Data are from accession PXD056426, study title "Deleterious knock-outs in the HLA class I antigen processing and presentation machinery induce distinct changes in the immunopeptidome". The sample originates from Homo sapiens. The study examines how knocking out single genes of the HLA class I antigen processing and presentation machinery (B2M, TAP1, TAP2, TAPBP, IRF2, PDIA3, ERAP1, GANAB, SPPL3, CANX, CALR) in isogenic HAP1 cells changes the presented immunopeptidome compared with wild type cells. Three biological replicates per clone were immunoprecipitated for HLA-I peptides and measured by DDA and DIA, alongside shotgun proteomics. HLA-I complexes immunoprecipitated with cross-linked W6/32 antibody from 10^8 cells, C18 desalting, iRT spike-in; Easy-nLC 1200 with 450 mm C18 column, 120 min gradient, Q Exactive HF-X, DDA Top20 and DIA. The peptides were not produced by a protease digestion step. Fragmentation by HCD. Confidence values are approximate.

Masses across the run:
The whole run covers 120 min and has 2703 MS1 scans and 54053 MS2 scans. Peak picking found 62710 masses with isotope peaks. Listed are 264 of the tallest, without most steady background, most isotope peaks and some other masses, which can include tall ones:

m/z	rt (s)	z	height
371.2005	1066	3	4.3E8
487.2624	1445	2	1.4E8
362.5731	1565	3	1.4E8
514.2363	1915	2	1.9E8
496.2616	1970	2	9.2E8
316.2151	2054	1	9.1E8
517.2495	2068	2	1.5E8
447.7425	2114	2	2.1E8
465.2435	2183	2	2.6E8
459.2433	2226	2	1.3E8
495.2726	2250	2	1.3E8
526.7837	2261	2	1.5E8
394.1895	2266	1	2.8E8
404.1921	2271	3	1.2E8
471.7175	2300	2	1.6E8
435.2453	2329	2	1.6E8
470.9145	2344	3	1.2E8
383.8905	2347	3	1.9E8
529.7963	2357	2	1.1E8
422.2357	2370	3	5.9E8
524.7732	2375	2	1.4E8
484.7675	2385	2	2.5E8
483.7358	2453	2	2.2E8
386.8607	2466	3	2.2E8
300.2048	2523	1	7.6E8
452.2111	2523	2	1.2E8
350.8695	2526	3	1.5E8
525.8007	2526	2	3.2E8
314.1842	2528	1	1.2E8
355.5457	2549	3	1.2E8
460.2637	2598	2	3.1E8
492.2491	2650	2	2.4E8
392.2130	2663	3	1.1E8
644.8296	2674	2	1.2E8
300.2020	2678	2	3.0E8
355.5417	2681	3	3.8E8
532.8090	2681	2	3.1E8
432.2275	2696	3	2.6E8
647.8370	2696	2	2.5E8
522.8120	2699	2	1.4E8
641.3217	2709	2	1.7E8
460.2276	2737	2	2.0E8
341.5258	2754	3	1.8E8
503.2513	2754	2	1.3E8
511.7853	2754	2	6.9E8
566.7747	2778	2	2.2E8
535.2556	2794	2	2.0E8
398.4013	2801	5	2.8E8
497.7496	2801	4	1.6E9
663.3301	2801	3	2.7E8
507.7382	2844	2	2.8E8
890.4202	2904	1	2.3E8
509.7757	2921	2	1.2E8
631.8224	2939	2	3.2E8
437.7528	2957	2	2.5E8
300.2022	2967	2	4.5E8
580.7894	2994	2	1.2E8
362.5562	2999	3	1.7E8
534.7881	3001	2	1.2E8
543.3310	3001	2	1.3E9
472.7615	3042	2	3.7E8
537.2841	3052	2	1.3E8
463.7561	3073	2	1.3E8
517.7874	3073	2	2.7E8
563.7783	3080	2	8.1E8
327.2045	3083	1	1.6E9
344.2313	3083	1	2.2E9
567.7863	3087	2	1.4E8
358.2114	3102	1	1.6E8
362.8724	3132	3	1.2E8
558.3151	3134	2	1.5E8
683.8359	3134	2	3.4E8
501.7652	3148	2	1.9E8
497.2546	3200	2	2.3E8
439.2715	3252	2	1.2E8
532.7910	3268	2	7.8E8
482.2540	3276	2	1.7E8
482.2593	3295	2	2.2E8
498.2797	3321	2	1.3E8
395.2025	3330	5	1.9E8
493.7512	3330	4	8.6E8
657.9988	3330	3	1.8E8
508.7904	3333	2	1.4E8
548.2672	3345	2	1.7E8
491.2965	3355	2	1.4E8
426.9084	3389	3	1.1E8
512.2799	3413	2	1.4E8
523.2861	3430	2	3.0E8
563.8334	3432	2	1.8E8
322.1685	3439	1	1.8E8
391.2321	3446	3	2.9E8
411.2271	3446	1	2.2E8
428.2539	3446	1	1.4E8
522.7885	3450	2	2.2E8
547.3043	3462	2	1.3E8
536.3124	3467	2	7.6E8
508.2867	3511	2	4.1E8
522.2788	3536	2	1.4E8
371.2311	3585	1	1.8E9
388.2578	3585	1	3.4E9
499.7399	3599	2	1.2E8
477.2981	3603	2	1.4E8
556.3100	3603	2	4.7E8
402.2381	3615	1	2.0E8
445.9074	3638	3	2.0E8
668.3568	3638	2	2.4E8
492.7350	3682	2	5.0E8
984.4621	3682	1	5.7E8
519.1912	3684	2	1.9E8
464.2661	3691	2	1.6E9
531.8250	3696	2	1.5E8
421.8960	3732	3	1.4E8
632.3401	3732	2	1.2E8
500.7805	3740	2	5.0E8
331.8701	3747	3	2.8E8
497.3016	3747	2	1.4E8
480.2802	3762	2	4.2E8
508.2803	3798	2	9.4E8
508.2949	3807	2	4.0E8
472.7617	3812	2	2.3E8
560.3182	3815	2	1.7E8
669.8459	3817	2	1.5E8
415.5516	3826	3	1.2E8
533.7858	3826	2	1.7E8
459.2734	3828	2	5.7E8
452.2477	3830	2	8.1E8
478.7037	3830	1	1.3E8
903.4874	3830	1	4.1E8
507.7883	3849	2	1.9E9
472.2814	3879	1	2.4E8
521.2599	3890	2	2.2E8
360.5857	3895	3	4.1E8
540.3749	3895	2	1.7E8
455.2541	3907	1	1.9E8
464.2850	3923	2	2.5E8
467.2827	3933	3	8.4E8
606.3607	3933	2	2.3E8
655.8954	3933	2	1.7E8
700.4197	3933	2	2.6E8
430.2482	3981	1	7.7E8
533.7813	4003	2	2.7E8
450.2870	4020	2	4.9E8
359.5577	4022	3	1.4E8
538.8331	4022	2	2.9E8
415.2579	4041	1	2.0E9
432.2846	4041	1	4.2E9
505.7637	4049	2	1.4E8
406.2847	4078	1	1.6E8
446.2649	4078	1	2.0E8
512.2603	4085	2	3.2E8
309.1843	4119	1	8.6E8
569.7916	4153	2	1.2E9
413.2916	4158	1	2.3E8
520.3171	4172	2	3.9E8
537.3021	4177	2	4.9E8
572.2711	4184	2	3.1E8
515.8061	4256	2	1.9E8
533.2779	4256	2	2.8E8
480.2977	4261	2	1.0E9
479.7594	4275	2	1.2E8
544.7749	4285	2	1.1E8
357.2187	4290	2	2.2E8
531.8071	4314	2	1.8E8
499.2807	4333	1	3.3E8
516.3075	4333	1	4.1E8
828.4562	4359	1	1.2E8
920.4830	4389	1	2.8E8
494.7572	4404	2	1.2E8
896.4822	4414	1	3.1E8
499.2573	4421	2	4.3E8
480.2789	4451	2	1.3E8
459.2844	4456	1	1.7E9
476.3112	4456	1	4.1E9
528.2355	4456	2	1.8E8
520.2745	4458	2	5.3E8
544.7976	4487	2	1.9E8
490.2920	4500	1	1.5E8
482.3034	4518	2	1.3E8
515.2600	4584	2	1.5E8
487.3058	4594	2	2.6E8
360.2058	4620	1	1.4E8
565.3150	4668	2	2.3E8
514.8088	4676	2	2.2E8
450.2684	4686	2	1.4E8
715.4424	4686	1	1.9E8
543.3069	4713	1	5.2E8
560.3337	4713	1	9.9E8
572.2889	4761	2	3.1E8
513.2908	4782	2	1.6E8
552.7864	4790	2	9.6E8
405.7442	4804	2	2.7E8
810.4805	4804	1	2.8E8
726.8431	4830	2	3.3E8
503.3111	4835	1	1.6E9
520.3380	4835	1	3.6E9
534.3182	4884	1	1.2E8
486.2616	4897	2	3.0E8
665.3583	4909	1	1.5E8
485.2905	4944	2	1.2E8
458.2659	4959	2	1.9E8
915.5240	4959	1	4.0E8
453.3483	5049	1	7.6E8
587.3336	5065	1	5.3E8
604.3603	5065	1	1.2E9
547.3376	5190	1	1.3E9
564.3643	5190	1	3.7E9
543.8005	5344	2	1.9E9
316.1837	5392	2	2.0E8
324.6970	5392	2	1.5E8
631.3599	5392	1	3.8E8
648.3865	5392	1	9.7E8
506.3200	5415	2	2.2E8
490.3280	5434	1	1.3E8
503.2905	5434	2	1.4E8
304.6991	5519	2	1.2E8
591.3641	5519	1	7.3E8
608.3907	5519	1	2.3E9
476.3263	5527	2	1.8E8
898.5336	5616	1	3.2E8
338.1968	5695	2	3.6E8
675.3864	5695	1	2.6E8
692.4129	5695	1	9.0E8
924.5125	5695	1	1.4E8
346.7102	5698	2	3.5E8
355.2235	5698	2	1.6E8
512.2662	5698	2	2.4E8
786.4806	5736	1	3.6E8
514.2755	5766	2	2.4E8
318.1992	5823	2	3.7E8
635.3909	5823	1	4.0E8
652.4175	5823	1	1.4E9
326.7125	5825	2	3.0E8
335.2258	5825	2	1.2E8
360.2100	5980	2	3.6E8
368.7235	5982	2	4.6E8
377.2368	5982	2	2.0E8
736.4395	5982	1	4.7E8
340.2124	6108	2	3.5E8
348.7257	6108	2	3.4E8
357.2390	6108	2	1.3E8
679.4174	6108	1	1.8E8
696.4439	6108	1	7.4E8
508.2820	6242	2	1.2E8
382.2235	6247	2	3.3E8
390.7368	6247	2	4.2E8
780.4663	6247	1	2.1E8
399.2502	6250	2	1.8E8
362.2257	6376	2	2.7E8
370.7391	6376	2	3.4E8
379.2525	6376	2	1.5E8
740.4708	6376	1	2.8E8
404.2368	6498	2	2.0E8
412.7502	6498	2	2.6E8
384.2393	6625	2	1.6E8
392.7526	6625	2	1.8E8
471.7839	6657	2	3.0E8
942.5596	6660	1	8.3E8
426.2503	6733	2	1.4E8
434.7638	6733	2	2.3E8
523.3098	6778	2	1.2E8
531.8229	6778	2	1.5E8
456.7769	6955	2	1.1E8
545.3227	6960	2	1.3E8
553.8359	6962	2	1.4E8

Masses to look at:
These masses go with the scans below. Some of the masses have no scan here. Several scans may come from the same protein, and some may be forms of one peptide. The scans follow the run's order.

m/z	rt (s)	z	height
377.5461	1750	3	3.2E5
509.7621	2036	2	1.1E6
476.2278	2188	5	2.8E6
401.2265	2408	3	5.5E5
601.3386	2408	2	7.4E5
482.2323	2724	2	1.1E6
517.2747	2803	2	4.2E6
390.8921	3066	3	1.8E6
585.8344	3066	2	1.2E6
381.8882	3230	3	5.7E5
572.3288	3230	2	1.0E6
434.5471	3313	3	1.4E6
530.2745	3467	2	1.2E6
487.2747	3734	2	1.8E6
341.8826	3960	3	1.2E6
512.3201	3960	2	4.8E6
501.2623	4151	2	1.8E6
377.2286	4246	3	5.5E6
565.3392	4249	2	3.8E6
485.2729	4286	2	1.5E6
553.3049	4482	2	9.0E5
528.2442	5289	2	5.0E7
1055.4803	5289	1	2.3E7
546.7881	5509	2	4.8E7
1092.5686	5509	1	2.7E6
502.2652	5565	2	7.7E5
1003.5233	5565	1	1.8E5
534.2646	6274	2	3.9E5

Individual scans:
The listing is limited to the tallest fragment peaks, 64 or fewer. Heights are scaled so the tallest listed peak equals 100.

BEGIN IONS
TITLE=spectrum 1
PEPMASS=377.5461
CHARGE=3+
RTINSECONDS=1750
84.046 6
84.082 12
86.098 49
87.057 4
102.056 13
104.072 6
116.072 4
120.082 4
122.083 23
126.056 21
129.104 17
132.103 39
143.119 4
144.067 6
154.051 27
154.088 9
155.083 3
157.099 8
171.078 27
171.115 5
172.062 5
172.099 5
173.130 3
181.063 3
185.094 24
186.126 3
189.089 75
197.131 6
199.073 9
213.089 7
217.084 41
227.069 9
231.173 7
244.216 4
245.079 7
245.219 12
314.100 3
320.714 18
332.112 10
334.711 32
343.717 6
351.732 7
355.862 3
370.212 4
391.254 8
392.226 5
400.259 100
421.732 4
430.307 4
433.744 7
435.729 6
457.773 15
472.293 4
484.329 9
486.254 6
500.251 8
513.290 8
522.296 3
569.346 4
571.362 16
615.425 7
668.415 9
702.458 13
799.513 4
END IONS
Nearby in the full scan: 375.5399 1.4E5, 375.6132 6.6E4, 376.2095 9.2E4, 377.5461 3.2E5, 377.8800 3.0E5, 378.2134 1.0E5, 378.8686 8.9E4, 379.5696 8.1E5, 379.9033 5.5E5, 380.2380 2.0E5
Likeliest peptide: SEDPSGKKAVL (confidence 0.99)
Peaks accounted for: 132.10 y1; 231.17 y2; 430.31 y4; 615.43 y6; 702.46 y7; 351.73 y7++; 799.51 y8; 400.26 y8++; 457.77 y9++; 522.30 y10++; 217.08 b2; 332.11 b3; 391.25 y8-H2O++; 513.29 y10-H2O++; 199.07 b2-H2O; 314.10 b3-H2O; 189.09 a2; 143.12 internal-AV-CO; 157.10 internal-PS-CO; 171.12 internal-AV; 185.09 internal-PS; 186.13 internal-GK; 213.09 internal-DP; 227.07 internal-ED-H2O; 245.08 internal-ED; 370.21 internal-PSGK; 569.35 internal-PSGKKA; 84.05 immonium E-H2O; 84.08 immonium K-NH3; 86.10 immonium L/I; 102.06 immonium E

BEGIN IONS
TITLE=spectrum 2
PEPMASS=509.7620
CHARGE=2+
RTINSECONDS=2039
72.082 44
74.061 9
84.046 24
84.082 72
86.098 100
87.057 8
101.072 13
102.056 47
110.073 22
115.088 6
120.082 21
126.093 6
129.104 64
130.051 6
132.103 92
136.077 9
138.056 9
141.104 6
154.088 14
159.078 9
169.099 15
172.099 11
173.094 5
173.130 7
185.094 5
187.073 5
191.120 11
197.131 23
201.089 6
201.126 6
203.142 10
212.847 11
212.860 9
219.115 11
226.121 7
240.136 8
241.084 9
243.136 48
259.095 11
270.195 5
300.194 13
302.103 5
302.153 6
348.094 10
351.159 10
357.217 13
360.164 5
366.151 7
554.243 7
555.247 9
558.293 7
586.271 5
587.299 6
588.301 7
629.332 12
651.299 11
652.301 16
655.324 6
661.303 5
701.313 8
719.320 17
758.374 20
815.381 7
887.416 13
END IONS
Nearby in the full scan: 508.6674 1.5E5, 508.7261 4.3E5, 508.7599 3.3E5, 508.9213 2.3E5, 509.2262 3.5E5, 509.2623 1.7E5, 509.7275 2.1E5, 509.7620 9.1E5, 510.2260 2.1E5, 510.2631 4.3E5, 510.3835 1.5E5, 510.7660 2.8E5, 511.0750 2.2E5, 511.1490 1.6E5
Likeliest peptide: KEVNSAEEL (confidence 0.99)
Peaks accounted for: 132.10 y1; 357.22 b3; 558.29 b5; 629.33 b6; 758.37 b7; 887.42 b8; 243.14 y2-H2O; 240.14 b2-H2O; 72.08 immonium V; 84.05 immonium E-H2O; 84.08 immonium K-NH3; 86.10 immonium L/I; 87.06 immonium N; 102.06 immonium E

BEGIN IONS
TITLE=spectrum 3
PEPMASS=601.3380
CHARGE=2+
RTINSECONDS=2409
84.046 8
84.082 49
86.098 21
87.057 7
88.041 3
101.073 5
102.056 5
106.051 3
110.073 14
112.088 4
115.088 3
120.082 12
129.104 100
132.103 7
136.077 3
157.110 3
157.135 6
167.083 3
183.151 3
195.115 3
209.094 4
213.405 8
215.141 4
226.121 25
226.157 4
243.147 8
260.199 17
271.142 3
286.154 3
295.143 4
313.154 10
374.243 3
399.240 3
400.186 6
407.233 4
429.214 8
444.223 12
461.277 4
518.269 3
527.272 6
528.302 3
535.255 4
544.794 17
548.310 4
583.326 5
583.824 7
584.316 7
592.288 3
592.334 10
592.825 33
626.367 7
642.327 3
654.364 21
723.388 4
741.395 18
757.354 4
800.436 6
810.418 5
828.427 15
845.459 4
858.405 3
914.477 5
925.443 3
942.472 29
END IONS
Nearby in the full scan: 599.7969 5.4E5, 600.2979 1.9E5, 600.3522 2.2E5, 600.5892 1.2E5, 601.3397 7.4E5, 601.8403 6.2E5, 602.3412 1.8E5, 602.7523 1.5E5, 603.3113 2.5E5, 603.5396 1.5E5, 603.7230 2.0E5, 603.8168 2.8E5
Likeliest peptide: REASPLSSNKL (confidence 0.99)
Peaks accounted for: 132.10 y1; 260.20 y2; 374.24 y3; 461.28 y4; 548.31 y5; 286.15 b2; 444.22 b4; 271.14 b5++; 654.36 b6; 741.40 b7; 828.43 b8; 942.47 b9; 723.39 b7-H2O; 810.42 b8-H2O; 925.44 b9-NH3; 527.27 b10-NH3++; 626.37 a6; 800.44 a8; 914.48 a9; 592.33 prec-H2O++; 592.83 prec-NH3++; 84.05 immonium E-H2O; 84.08 immonium K-NH3; 86.10 immonium L/I; 87.06 immonium N; 102.06 immonium E; 112.09 immonium R-NH3

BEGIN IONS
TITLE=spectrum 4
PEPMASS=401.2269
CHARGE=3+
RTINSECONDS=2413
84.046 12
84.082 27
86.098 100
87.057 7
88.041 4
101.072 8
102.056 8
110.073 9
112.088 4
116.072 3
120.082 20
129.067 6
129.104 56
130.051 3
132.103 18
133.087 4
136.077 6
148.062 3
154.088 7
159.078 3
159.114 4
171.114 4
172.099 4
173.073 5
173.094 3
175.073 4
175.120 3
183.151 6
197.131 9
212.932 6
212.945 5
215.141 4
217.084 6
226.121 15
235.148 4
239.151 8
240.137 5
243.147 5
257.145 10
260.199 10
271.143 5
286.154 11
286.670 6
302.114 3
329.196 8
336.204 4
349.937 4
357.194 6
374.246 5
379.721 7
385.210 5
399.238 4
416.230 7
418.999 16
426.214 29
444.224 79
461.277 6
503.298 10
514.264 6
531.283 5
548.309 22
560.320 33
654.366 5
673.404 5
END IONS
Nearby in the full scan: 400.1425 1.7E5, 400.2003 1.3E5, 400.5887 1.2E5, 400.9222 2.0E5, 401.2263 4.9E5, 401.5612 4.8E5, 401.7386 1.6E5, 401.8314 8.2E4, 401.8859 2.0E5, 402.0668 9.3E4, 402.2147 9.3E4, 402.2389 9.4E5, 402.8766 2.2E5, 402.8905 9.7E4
The same neutral mass as scan 3, at another charge and at about the same time. Recurring here: scan 3's b4, b5++, b6, y1, y2, y3, y4 and y5.
Likeliest peptide: REASPLSSNKL (confidence 0.99)
Peaks accounted for: 132.10 y1; 260.20 y2; 374.25 y3; 461.28 y4; 548.31 y5; 286.15 b2; 357.19 b3; 444.22 b4; 271.14 b5++; 654.37 b6; 531.28 y5-NH3; 426.21 b4-H2O; 329.20 a3; 416.23 a4; 159.08 internal-AS; 175.07 internal-SS; 243.15 internal-NK; 385.21 internal-SPLS; 84.05 immonium E-H2O; 84.08 immonium K-NH3; 86.10 immonium L/I; 87.06 immonium N; 102.06 immonium E; 112.09 immonium R-NH3

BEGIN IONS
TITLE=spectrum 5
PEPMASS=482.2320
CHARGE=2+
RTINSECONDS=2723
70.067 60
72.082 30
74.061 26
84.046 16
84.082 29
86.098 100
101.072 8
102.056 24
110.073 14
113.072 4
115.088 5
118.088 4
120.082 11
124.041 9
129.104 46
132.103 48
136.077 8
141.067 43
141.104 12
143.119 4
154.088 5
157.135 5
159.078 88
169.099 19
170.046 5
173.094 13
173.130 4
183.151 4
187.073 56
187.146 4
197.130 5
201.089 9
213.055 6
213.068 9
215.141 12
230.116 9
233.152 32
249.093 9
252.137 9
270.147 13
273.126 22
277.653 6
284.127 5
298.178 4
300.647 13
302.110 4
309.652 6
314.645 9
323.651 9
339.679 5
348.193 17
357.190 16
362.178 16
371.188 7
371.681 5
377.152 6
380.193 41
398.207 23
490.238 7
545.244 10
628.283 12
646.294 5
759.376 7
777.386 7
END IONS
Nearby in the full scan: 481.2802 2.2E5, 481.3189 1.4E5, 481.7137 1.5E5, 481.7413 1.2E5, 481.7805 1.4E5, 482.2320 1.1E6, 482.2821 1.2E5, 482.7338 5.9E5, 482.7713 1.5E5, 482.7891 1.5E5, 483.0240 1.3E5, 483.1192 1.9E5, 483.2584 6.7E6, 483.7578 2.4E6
Likeliest peptide: GEPATQM[Oxidation]TL (confidence 0.75) or GEPSTQMTL (confidence 0.25)
Peaks accounted for (top candidate): 132.10 y1; 233.15 y2; 380.19 y3; 777.39 y7; 187.07 b2; 284.13 b3; 215.14 y2-H2O; 362.18 y3-H2O; 490.24 y4-H2O; 759.38 y7-H2O; 159.08 a2; 141.10 internal-PA-CO; 169.10 internal-PA; 173.09 internal-AT; 230.12 internal-TQ; 249.09 internal-M[Oxidation]T; 252.14 internal-PAT-H2O; 270.15 internal-PAT; 377.15 internal-TQM[Oxidation]; 398.21 internal-PATQ; 545.24 internal-PATQM[Oxidation]; 646.29 internal-PATQM[Oxidation]T; 70.07 immonium P; 74.06 immonium T; 84.05 immonium E-H2O; 86.10 immonium L/I; 101.07 immonium Q; 102.06 immonium E

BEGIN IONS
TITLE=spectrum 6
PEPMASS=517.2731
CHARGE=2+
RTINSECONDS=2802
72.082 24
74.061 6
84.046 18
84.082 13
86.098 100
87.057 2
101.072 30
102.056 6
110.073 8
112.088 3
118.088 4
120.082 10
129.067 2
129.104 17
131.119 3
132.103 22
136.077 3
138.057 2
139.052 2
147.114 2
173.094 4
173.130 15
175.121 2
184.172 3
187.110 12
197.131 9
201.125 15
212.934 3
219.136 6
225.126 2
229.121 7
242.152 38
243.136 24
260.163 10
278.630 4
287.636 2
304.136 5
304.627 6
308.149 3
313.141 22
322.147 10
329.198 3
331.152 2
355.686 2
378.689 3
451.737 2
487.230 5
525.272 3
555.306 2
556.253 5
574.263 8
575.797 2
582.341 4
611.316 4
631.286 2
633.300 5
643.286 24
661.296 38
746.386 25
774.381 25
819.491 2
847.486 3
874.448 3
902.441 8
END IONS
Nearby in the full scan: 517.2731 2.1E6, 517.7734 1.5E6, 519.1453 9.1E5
Likeliest peptide: RESNSSLQL (confidence 0.99)
Peaks accounted for: 132.10 y1; 260.16 y2; 487.23 b4; 574.26 b5; 287.64 b5++; 661.30 b6; 331.15 b6++; 774.38 b7; 902.44 b8; 242.15 y2-H2O; 243.14 y2-NH3; 556.25 b5-H2O; 278.63 b5-H2O++; 643.29 b6-H2O; 322.15 b6-H2O++; 378.69 b7-H2O++; 633.30 a6; 746.39 a7; 874.45 a8; 173.13 internal-SL-CO; 201.13 internal-SL; 84.05 immonium E-H2O; 86.10 immonium L/I; 87.06 immonium N; 101.07 immonium Q; 102.06 immonium E; 112.09 immonium R-NH3

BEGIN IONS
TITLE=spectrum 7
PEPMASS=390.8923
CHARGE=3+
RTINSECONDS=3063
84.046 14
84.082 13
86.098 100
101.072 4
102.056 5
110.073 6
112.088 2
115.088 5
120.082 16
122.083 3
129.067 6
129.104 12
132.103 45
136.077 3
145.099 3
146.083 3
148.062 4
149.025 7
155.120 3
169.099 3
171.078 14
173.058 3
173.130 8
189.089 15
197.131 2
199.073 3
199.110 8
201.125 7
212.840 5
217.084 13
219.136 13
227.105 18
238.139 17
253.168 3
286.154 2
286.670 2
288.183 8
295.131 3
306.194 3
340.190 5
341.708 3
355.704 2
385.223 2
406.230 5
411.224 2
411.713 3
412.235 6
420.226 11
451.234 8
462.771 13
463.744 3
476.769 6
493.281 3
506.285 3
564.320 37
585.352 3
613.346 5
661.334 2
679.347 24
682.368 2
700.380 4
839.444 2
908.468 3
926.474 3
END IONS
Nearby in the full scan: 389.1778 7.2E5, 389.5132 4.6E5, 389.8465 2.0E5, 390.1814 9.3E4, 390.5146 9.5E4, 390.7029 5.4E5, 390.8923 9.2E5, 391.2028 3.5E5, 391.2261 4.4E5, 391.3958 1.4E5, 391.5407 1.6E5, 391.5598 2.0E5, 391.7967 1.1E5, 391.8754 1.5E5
Likeliest peptide: REKQAPELSL (confidence 0.99)
Peaks accounted for: 132.10 y1; 219.14 y2; 286.15 b2; 613.35 b5; 355.70 b6++; 839.44 b7; 420.23 b7++; 476.77 b8++; 201.13 y2-H2O; 411.22 b7-H2O++; 411.71 b7-NH3++; 585.35 a5; 340.19 internal-PEL; 84.05 immonium E-H2O; 84.08 immonium K-NH3; 86.10 immonium L/I; 101.07 immonium Q; 102.06 immonium E; 112.09 immonium R-NH3

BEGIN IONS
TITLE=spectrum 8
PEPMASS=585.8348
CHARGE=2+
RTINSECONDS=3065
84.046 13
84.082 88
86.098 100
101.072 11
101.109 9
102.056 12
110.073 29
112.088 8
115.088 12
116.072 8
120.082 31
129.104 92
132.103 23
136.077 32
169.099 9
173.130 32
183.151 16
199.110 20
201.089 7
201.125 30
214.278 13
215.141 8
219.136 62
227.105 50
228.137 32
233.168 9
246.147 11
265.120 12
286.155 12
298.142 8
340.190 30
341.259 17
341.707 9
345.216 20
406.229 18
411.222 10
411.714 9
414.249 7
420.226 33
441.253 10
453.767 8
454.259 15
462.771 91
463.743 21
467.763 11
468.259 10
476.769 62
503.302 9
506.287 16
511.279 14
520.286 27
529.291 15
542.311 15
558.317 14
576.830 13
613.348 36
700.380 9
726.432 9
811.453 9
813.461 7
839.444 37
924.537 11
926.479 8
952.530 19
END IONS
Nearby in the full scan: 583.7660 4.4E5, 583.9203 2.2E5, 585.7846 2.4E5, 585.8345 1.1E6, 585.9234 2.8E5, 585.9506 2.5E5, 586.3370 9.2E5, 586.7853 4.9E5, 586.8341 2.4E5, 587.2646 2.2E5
Same neutral mass as scan 7, at another charge and at about the same time. Shared peaks include that scan's b2, b5, b7, b7++, b8++, y1 and y2.
Likeliest peptide: REKQAPELSL (confidence 0.99)
Peaks accounted for: 132.10 y1; 219.14 y2; 558.32 y5; 286.16 b2; 414.25 b3; 542.31 b4; 613.35 b5; 839.44 b7; 420.23 b7++; 952.53 b8; 476.77 b8++; 520.29 b9++; 201.13 y2-H2O; 411.22 b7-H2O++; 411.71 b7-NH3++; 467.76 b8-H2O++; 468.26 b8-NH3++; 511.28 b9-H2O++; 811.45 a7; 924.54 a8; 576.83 prec-H2O++; 298.14 internal-APE; 340.19 internal-PEL; 84.05 immonium E-H2O; 84.08 immonium K-NH3; 86.10 immonium L/I; 101.07 immonium Q; 101.11 immonium K; 102.06 immonium E; 112.09 immonium R-NH3

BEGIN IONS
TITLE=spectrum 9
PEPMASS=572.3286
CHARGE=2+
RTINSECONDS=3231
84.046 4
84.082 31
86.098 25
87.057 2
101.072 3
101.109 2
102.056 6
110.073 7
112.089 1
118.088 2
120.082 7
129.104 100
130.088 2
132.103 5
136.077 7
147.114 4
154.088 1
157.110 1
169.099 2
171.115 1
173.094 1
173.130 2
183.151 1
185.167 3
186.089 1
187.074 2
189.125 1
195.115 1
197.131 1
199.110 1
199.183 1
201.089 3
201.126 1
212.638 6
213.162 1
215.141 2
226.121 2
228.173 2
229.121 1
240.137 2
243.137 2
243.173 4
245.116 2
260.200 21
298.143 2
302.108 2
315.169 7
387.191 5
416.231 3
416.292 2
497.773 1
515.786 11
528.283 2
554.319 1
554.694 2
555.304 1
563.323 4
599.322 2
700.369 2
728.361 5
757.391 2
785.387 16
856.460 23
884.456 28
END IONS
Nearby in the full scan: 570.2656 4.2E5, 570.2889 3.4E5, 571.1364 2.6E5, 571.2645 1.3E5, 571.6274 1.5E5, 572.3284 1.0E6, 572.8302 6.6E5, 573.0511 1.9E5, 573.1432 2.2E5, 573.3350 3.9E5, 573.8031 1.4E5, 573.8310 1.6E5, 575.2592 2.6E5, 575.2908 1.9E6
Likeliest peptide: RELEAEGVKL (confidence 0.98)
Peaks accounted for: 132.10 y1; 260.20 y2; 416.29 y4; 528.28 b4; 599.32 b5; 728.36 b6; 785.39 b7; 884.46 b8; 243.17 y2-NH3; 497.77 b9-H2O++; 700.37 a6; 757.39 a7; 856.46 a8; 563.32 prec-H2O++; 84.05 immonium E-H2O; 84.08 immonium K-NH3; 86.10 immonium L/I; 101.11 immonium K; 102.06 immonium E; 112.09 immonium R-NH3

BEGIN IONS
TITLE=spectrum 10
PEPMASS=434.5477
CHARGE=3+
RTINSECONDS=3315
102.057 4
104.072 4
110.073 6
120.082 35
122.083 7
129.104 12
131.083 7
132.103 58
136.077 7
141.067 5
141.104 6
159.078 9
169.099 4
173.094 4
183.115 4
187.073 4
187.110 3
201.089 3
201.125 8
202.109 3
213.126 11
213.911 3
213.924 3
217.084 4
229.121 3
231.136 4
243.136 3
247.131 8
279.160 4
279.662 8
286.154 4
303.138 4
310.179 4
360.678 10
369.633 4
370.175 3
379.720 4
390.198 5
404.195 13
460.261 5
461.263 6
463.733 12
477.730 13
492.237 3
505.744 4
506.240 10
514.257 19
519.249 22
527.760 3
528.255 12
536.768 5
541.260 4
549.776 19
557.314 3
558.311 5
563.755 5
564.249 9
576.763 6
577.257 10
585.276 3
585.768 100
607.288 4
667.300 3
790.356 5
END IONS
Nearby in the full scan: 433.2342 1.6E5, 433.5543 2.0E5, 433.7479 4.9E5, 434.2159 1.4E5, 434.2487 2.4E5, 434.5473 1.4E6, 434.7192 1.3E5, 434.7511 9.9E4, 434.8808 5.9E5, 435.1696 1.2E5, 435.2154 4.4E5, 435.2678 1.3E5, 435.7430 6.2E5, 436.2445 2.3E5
Likeliest peptide: REYDRSFTDL (confidence 0.99)
Peaks accounted for: 132.10 y1; 247.13 y2; 286.15 b2; 564.25 b4; 360.68 b5++; 404.20 b6++; 477.73 b7++; 528.26 b8++; 585.77 b9++; 229.12 y2-H2O; 790.36 b6-NH3; 519.25 b8-H2O++; 576.76 b9-H2O++; 577.26 b9-NH3++; 217.08 internal-TD; 506.24 internal-DRSF; 102.06 immonium E; 120.08 immonium F; 136.08 immonium Y

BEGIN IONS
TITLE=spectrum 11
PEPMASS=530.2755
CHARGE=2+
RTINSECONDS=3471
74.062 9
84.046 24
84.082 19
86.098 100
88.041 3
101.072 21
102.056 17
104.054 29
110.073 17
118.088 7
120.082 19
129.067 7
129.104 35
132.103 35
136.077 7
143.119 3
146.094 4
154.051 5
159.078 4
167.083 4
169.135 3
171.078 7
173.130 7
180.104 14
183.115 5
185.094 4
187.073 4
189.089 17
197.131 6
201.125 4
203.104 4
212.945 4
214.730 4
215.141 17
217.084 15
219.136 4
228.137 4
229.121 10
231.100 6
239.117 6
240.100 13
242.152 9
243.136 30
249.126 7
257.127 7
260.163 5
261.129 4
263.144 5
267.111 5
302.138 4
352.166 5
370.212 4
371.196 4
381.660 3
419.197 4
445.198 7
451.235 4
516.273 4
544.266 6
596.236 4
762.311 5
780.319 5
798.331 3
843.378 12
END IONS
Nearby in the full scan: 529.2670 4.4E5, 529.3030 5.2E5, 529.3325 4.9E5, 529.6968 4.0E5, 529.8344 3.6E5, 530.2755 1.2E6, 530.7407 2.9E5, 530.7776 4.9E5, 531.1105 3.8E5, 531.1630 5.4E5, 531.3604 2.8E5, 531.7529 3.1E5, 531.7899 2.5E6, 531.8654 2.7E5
Likeliest peptide: LESDVQQQL (confidence 0.90)
Peaks accounted for: 132.10 y1; 260.16 y2; 243.14 b2; 445.20 b4; 544.27 b5; 242.15 y2-H2O; 370.21 y3-H2O; 371.20 y3-NH3; 215.14 a2; 516.27 a5; 302.14 internal-SDV; 84.05 immonium E-H2O; 86.10 immonium L/I; 88.04 immonium D; 101.07 immonium Q; 102.06 immonium E

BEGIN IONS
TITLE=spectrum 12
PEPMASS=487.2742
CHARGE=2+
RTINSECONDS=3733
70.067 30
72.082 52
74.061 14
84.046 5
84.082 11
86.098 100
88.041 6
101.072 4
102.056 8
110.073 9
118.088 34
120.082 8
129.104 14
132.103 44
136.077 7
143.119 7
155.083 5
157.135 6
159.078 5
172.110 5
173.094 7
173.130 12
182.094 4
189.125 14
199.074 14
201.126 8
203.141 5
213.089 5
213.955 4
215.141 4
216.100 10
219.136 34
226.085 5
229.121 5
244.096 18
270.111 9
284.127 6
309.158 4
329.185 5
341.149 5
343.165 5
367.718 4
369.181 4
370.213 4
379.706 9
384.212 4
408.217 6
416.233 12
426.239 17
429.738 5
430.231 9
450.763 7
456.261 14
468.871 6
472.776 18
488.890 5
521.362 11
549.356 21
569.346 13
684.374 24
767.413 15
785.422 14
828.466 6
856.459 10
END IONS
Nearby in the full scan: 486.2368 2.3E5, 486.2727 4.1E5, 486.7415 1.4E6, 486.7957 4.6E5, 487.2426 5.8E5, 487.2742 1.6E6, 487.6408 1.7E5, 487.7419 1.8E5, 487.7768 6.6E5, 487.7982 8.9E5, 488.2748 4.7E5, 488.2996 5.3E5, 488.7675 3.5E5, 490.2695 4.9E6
Likeliest peptide: REGLIDTAV (confidence 0.99)
Peaks accounted for: 118.09 y1; 189.13 y2; 456.26 b4; 569.35 b5; 684.37 b6; 785.42 b7; 856.46 b8; 767.41 b7-H2O; 384.21 b7-H2O++; 828.47 a8; 72.08 immonium V; 74.06 immonium T; 84.05 immonium E-H2O; 86.10 immonium L/I; 88.04 immonium D; 102.06 immonium E

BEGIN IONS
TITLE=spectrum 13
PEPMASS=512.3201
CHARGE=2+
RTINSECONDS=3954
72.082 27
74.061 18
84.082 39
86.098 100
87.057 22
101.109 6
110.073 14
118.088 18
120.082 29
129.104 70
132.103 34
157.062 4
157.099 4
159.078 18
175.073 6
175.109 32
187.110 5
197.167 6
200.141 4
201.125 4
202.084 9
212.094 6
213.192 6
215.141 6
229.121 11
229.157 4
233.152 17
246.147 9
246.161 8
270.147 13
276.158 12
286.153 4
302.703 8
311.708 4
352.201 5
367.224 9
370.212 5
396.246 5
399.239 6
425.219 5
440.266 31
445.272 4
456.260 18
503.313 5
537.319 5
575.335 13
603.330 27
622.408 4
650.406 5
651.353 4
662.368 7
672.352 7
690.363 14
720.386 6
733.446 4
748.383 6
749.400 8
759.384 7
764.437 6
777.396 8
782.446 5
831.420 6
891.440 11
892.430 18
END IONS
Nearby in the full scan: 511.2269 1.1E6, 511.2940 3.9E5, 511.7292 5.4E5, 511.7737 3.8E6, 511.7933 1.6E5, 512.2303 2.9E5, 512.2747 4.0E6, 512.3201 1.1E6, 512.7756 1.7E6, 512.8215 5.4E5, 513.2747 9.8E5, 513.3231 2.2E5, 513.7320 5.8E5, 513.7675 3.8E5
Likeliest peptide: KLLGELHTL (confidence 0.99)
Peaks accounted for: 132.10 y1; 233.15 y2; 370.21 y3; 782.45 y7; 396.25 b7++; 215.14 y2-H2O; 352.20 y3-H2O; 651.35 y6-H2O; 764.44 y7-H2O; 101.11 a1; 503.31 prec-H2O++; 74.06 immonium T; 84.08 immonium K-NH3; 86.10 immonium L/I; 110.07 immonium H

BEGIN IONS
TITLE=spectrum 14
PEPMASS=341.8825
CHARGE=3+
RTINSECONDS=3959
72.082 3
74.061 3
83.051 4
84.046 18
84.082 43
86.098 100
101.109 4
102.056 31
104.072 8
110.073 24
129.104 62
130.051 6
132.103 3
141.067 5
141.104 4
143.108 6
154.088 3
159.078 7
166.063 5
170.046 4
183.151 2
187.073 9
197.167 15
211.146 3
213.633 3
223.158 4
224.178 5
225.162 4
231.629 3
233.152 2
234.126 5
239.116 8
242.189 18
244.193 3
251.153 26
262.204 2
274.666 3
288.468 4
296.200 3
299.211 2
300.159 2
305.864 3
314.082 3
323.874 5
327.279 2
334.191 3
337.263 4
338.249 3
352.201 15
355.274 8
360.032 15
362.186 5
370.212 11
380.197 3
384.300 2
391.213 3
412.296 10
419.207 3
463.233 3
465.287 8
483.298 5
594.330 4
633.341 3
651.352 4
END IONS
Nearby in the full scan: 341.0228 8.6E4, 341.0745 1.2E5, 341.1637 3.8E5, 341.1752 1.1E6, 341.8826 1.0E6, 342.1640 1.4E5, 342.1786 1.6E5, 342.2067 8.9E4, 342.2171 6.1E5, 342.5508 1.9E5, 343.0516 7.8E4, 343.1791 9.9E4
Same neutral mass as scan 13, at another charge and at about the same time. Shared peaks include scan 13's y1, y2 and y3.
Likeliest peptide: KLLGELHTL (confidence 0.99)
Peaks accounted for: 132.10 y1; 233.15 y2; 370.21 y3; 483.30 y4; 242.19 b2; 355.27 b3; 412.30 b4; 352.20 y3-H2O; 465.29 y4-H2O; 594.33 y5-H2O; 651.35 y6-H2O; 224.18 b2-H2O; 225.16 b2-NH3; 337.26 b3-H2O; 338.25 b3-NH3; 101.11 a1; 327.28 a3; 384.30 a4; 300.16 internal-LGE; 362.19 internal-ELH-H2O; 380.20 internal-ELH; 74.06 immonium T; 84.05 immonium E-H2O; 84.08 immonium K-NH3; 86.10 immonium L/I; 102.06 immonium E; 110.07 immonium H

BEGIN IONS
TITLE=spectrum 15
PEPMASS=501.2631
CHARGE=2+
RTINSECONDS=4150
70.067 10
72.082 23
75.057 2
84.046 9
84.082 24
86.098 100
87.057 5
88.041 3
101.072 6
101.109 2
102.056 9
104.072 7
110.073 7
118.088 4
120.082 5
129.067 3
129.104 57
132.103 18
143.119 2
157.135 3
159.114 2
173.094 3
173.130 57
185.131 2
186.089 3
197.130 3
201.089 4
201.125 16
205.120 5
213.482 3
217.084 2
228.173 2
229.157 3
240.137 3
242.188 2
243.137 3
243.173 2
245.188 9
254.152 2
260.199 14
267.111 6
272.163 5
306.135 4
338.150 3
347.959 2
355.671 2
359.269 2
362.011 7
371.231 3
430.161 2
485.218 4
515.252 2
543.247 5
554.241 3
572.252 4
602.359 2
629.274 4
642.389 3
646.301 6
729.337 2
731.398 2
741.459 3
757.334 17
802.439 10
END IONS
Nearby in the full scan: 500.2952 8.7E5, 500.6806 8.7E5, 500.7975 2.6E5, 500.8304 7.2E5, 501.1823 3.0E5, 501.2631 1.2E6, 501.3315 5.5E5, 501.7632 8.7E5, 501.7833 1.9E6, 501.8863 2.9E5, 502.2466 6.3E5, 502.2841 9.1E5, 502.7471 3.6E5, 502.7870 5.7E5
Likeliest peptide: HEAFSGQIL (confidence 0.99)
Peaks accounted for: 132.10 y1; 245.19 y2; 267.11 b2; 338.15 b3; 485.22 b4; 572.25 b5; 629.27 b6; 757.33 b7; 554.24 b5-H2O; 306.14 b6-H2O++; 729.34 a7; 84.05 immonium E-H2O; 86.10 immonium L/I; 101.07 immonium Q; 102.06 immonium E; 110.07 immonium H; 120.08 immonium F

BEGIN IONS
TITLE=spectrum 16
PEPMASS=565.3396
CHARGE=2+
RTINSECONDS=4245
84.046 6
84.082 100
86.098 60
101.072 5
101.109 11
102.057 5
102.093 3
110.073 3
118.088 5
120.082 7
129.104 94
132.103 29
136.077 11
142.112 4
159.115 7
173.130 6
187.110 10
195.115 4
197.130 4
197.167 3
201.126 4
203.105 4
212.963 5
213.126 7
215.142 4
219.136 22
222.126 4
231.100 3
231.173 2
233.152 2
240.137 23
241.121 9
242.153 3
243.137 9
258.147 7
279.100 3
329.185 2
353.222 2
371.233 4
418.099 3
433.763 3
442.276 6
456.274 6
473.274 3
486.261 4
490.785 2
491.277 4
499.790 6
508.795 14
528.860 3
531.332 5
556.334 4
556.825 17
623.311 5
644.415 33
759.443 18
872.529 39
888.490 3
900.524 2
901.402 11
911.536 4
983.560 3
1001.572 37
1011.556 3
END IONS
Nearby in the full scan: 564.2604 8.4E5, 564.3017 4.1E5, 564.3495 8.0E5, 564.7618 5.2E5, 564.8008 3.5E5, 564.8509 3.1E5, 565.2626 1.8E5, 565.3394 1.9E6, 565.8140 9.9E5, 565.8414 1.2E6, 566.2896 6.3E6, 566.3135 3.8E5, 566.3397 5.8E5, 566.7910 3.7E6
Likeliest peptide: KELDLRGVSI (confidence 0.99)
Peaks accounted for: 132.10 y1; 219.14 y2; 531.33 y5; 644.42 y6; 759.44 y7; 872.53 y8; 1001.57 y9; 258.15 b2; 371.23 b3; 486.26 b4; 911.54 b8; 456.27 b8++; 499.79 b9++; 201.13 y2-H2O; 983.56 y9-H2O; 240.14 b2-H2O; 241.12 b2-NH3; 353.22 b3-H2O; 490.79 b9-H2O++; 491.28 b9-NH3++; 101.11 a1; 556.33 prec-H2O++; 556.83 prec-NH3++; 159.12 internal-VS-CO; 187.11 internal-VS; 215.14 internal-EL-CO; 243.14 internal-EL; 84.05 immonium E-H2O; 84.08 immonium K-NH3; 86.10 immonium L/I; 102.06 immonium E

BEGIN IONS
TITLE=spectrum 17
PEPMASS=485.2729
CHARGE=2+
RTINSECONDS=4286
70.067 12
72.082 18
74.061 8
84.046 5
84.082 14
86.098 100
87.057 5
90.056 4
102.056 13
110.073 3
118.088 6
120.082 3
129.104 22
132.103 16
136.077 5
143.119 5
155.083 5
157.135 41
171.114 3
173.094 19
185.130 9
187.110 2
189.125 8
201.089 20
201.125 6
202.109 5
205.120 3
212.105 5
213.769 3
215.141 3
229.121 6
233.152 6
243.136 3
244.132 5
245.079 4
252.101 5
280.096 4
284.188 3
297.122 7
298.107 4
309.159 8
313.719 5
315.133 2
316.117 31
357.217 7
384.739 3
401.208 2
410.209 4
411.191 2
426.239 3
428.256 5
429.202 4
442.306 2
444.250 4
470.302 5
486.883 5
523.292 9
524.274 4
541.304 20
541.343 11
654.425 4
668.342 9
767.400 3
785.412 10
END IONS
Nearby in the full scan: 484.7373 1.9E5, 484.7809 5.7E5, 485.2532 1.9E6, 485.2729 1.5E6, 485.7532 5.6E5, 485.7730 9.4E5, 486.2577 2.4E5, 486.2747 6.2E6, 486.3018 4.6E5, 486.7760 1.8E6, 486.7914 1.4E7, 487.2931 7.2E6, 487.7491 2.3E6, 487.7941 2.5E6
Likeliest peptide: AEDIPPSKL (confidence 0.80) or none of these (confidence 0.20)
Peaks accounted for: 132.10 y1; 541.34 y5; 654.43 y6; 201.09 b2; 316.12 b3; 429.20 b4; 298.11 b3-H2O; 411.19 b4-H2O; 173.09 a2; 401.21 a4; 70.07 immonium P; 84.05 immonium E-H2O; 84.08 immonium K-NH3; 86.10 immonium L/I; 102.06 immonium E

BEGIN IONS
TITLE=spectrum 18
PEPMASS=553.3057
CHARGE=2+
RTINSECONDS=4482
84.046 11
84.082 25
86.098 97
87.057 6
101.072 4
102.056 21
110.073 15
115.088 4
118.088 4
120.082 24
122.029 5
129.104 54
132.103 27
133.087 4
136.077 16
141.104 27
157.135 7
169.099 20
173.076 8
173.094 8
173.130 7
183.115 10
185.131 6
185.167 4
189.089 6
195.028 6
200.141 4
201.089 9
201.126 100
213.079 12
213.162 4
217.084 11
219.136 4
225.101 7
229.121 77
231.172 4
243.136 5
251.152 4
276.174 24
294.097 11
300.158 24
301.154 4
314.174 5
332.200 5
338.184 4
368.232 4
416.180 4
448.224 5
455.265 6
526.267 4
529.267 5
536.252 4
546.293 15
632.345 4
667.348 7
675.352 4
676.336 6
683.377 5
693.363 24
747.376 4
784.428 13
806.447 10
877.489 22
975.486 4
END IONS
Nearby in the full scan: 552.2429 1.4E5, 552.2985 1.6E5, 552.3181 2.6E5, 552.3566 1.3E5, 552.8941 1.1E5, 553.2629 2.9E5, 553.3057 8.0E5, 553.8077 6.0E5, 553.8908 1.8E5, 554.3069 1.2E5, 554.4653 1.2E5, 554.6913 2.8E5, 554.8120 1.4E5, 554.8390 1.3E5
Likeliest peptide: VEALFKGDNL (confidence 0.99)
Peaks accounted for: 132.10 y1; 546.29 y5; 693.36 y6; 806.45 y7; 877.49 y8; 229.12 b2; 300.16 b3; 529.27 y5-NH3; 675.35 y6-H2O; 676.34 y6-NH3; 338.18 y6-H2O++; 201.13 a2; 157.14 internal-AL-CO; 173.09 internal-EA-CO; 185.13 internal-AL; 201.09 internal-EA; 276.17 internal-FK; 301.15 internal-KGD; 314.17 internal-EAL; 332.20 internal-ALF; 448.22 internal-FKGD; 84.05 immonium E-H2O; 84.08 immonium K-NH3; 86.10 immonium L/I; 87.06 immonium N; 102.06 immonium E; 120.08 immonium F

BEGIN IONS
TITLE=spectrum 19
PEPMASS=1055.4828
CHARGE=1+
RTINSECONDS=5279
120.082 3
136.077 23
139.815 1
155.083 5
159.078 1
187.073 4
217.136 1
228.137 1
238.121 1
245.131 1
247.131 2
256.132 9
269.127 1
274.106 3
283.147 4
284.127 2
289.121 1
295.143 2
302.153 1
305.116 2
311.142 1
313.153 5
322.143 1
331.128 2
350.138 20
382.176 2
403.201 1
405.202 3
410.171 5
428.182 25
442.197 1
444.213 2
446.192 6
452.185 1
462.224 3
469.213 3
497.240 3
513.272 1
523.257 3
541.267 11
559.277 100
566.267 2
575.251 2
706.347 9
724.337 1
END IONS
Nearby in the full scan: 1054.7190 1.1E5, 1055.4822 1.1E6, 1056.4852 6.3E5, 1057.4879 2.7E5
Likeliest peptide: GEYFPGTGDL (confidence 0.99)
Peaks accounted for: 247.13 y2; 405.20 y4; 462.22 y5; 559.28 y6; 706.35 y7; 187.07 b2; 350.14 b3; 444.21 y5-H2O; 541.27 y6-H2O; 159.08 a2; 322.14 a3; 155.08 internal-PG; 217.14 internal-FP-CO; 238.12 internal-PGT-H2O; 245.13 internal-FP; 256.13 internal-PGT; 274.11 internal-TGD; 283.15 internal-YF-CO; 302.15 internal-FPG; 311.14 internal-YF; 313.15 internal-PGTG; 331.13 internal-GTGD; 403.20 internal-FPGT; 428.18 internal-PGTGD; 120.08 immonium F; 136.08 immonium Y

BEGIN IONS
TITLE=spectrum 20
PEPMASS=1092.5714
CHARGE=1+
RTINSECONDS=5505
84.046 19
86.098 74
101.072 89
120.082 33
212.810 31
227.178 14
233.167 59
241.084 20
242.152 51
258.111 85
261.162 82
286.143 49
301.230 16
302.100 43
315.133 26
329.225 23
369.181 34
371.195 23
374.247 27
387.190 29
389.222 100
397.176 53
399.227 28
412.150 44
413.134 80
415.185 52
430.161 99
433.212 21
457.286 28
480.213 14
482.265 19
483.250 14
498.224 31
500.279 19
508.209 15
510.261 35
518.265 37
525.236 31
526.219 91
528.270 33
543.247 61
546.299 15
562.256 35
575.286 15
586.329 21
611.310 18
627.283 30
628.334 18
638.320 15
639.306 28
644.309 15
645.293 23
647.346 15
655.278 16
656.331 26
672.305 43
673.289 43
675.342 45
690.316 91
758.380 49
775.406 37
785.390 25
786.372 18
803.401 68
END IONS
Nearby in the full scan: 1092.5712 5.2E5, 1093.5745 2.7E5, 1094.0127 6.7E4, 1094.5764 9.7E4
Likeliest peptide: FLQEGDLISA (confidence 0.99)
Peaks accounted for: 261.16 b2; 389.22 b3; 518.27 b4; 575.29 b5; 690.32 b6; 803.40 b7; 500.28 y5-H2O; 672.31 b6-H2O; 673.29 b6-NH3; 785.39 b7-H2O; 786.37 b7-NH3; 233.17 a2; 775.41 a7; 286.14 internal-GDL; 302.10 internal-EGD; 315.13 internal-QEG; 371.20 internal-LQE; 399.23 internal-GDLI; 415.19 internal-EGDL; 430.16 internal-QEGD; 84.05 immonium E-H2O; 86.10 immonium L/I; 101.07 immonium Q; 120.08 immonium F

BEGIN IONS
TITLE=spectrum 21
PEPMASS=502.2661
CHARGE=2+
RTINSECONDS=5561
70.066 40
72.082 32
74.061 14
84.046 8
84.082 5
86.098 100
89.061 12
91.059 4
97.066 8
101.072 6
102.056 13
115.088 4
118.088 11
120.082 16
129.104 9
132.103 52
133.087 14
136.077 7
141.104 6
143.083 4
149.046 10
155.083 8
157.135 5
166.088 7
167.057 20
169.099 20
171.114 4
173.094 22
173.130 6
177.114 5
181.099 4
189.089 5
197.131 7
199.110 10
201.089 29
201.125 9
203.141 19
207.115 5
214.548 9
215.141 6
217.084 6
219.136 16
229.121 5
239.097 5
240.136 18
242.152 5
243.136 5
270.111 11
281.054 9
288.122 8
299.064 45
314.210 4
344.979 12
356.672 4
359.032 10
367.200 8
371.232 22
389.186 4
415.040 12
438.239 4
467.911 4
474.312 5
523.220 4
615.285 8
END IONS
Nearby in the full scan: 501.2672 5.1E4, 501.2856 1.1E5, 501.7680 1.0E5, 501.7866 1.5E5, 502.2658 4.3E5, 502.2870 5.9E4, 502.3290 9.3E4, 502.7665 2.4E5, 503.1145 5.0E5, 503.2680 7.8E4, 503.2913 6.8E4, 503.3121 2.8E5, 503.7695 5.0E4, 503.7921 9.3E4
Likeliest peptide: AESFPTPAAL (confidence 0.99)
Peaks accounted for: 132.10 y1; 203.14 y2; 371.23 y4; 201.09 b2; 288.12 b3; 270.11 b3-H2O; 615.29 b6-H2O; 173.09 a2; 115.09 internal-AA-CO; 141.10 internal-PA-CO; 143.08 internal-AA; 169.10 internal-PA; 171.11 internal-PT-CO; 181.10 internal-PT-H2O; 189.09 internal-ES-CO; 199.11 internal-PT; 217.08 internal-ES; 240.14 internal-PAA; 367.20 internal-PTPA; 438.24 internal-PTPAA; 70.07 immonium P; 74.06 immonium T; 84.05 immonium E-H2O; 86.10 immonium L/I; 102.06 immonium E; 120.08 immonium F

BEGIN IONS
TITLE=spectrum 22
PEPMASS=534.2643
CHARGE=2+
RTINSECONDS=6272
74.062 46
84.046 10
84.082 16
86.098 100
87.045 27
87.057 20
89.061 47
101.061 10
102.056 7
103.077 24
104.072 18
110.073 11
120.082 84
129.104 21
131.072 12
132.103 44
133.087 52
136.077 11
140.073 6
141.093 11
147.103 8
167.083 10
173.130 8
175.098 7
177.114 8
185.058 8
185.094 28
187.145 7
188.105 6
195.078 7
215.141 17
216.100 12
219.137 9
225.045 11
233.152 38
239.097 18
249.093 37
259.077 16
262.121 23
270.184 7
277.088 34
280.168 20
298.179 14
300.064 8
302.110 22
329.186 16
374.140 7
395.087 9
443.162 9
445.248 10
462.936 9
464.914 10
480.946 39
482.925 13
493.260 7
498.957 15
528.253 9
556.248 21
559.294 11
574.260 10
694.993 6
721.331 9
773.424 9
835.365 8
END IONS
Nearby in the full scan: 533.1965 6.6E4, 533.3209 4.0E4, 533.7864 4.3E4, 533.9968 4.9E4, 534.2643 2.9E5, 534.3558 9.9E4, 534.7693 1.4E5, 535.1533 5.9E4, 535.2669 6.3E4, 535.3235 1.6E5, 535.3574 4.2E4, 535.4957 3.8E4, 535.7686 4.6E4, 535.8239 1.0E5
Likeliest peptide: M[Oxidation]EPSIFNTL (confidence 0.99)
Peaks accounted for: 132.10 y1; 233.15 y2; 277.09 b2; 374.14 b3; 574.26 b5; 721.33 b6; 835.37 b7; 215.14 y2-H2O; 329.19 y3-H2O; 773.42 y7-H2O; 259.08 b2-H2O; 443.16 b4-H2O; 556.25 b5-H2O; 249.09 a2; 280.17 internal-PSI-H2O; 298.18 internal-PSI; 445.25 internal-PSIF; 559.29 internal-PSIFN; 74.06 immonium T; 84.05 immonium E-H2O; 86.10 immonium L/I; 87.06 immonium N; 102.06 immonium E; 120.08 immonium F

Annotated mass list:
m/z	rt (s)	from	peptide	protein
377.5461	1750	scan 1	SEDPSGKKAVL	COQ8A
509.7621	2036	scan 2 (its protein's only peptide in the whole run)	KEVNSAEEL	FEM1C (rests on one peptide)
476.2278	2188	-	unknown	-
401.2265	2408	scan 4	REASPLSSNKL	ZNF711
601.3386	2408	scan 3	REASPLSSNKL	ZNF711
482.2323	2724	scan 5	GEPATQM[Oxidation]TL (uncertain)	POLR2A, if the peptide is right
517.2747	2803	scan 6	RESNSSLQL	KCTD3
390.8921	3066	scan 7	REKQAPELSL	DFFA
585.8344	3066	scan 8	REKQAPELSL	DFFA
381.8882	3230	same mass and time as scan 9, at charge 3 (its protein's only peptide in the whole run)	RELEAEGVKL	MICAL1 (rests on one peptide)
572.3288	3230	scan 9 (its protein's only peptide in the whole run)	RELEAEGVKL	MICAL1 (rests on one peptide)
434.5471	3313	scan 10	REYDRSFTDL	COQ8A
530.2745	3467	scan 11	LESDVQQQL	USP24
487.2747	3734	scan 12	REGLIDTAV	POLR2A
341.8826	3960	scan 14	KLLGELHTL	PCM1
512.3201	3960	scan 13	KLLGELHTL	PCM1
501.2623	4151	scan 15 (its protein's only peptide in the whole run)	HEAFSGQIL	HADHB (rests on one peptide)
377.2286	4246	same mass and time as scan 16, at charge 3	KELDLRGVSI	KCTD3
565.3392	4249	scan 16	KELDLRGVSI	KCTD3
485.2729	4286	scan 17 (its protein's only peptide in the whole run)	AEDIPPSKL (uncertain)	CDON, if the peptide is right (rests on one peptide)
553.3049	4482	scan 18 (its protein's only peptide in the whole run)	VEALFKGDNL	LARP4B (rests on one peptide)
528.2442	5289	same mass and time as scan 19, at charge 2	GEYFPGTGDL	HDAC2 (or a close relative)
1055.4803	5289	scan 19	GEYFPGTGDL	HDAC2 (or a close relative)
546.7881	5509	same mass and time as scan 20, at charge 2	FLQEGDLISA	EXOSC2
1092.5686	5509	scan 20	FLQEGDLISA	EXOSC2
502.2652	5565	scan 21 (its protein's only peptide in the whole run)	AESFPTPAAL	INSM1 (rests on one peptide)
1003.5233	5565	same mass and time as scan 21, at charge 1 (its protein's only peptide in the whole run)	AESFPTPAAL	INSM1 (rests on one peptide)
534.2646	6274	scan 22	M[Oxidation]EPSIFNTL	NELFCD

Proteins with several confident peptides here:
- Scans 1 and 10: 2 peptides of Atypical kinase COQ8A, mitochondrial (COQ8A, Q8NI60). These scans cover residues 239-249 and 512-521 of its 647 residues.
- Scans 6 and 16: 2 peptides of BTB/POZ domain-containing protein KCTD3 (KCTD3, Q9Y597). These scans cover residues 81-90 and 624-632 of its 815 residues.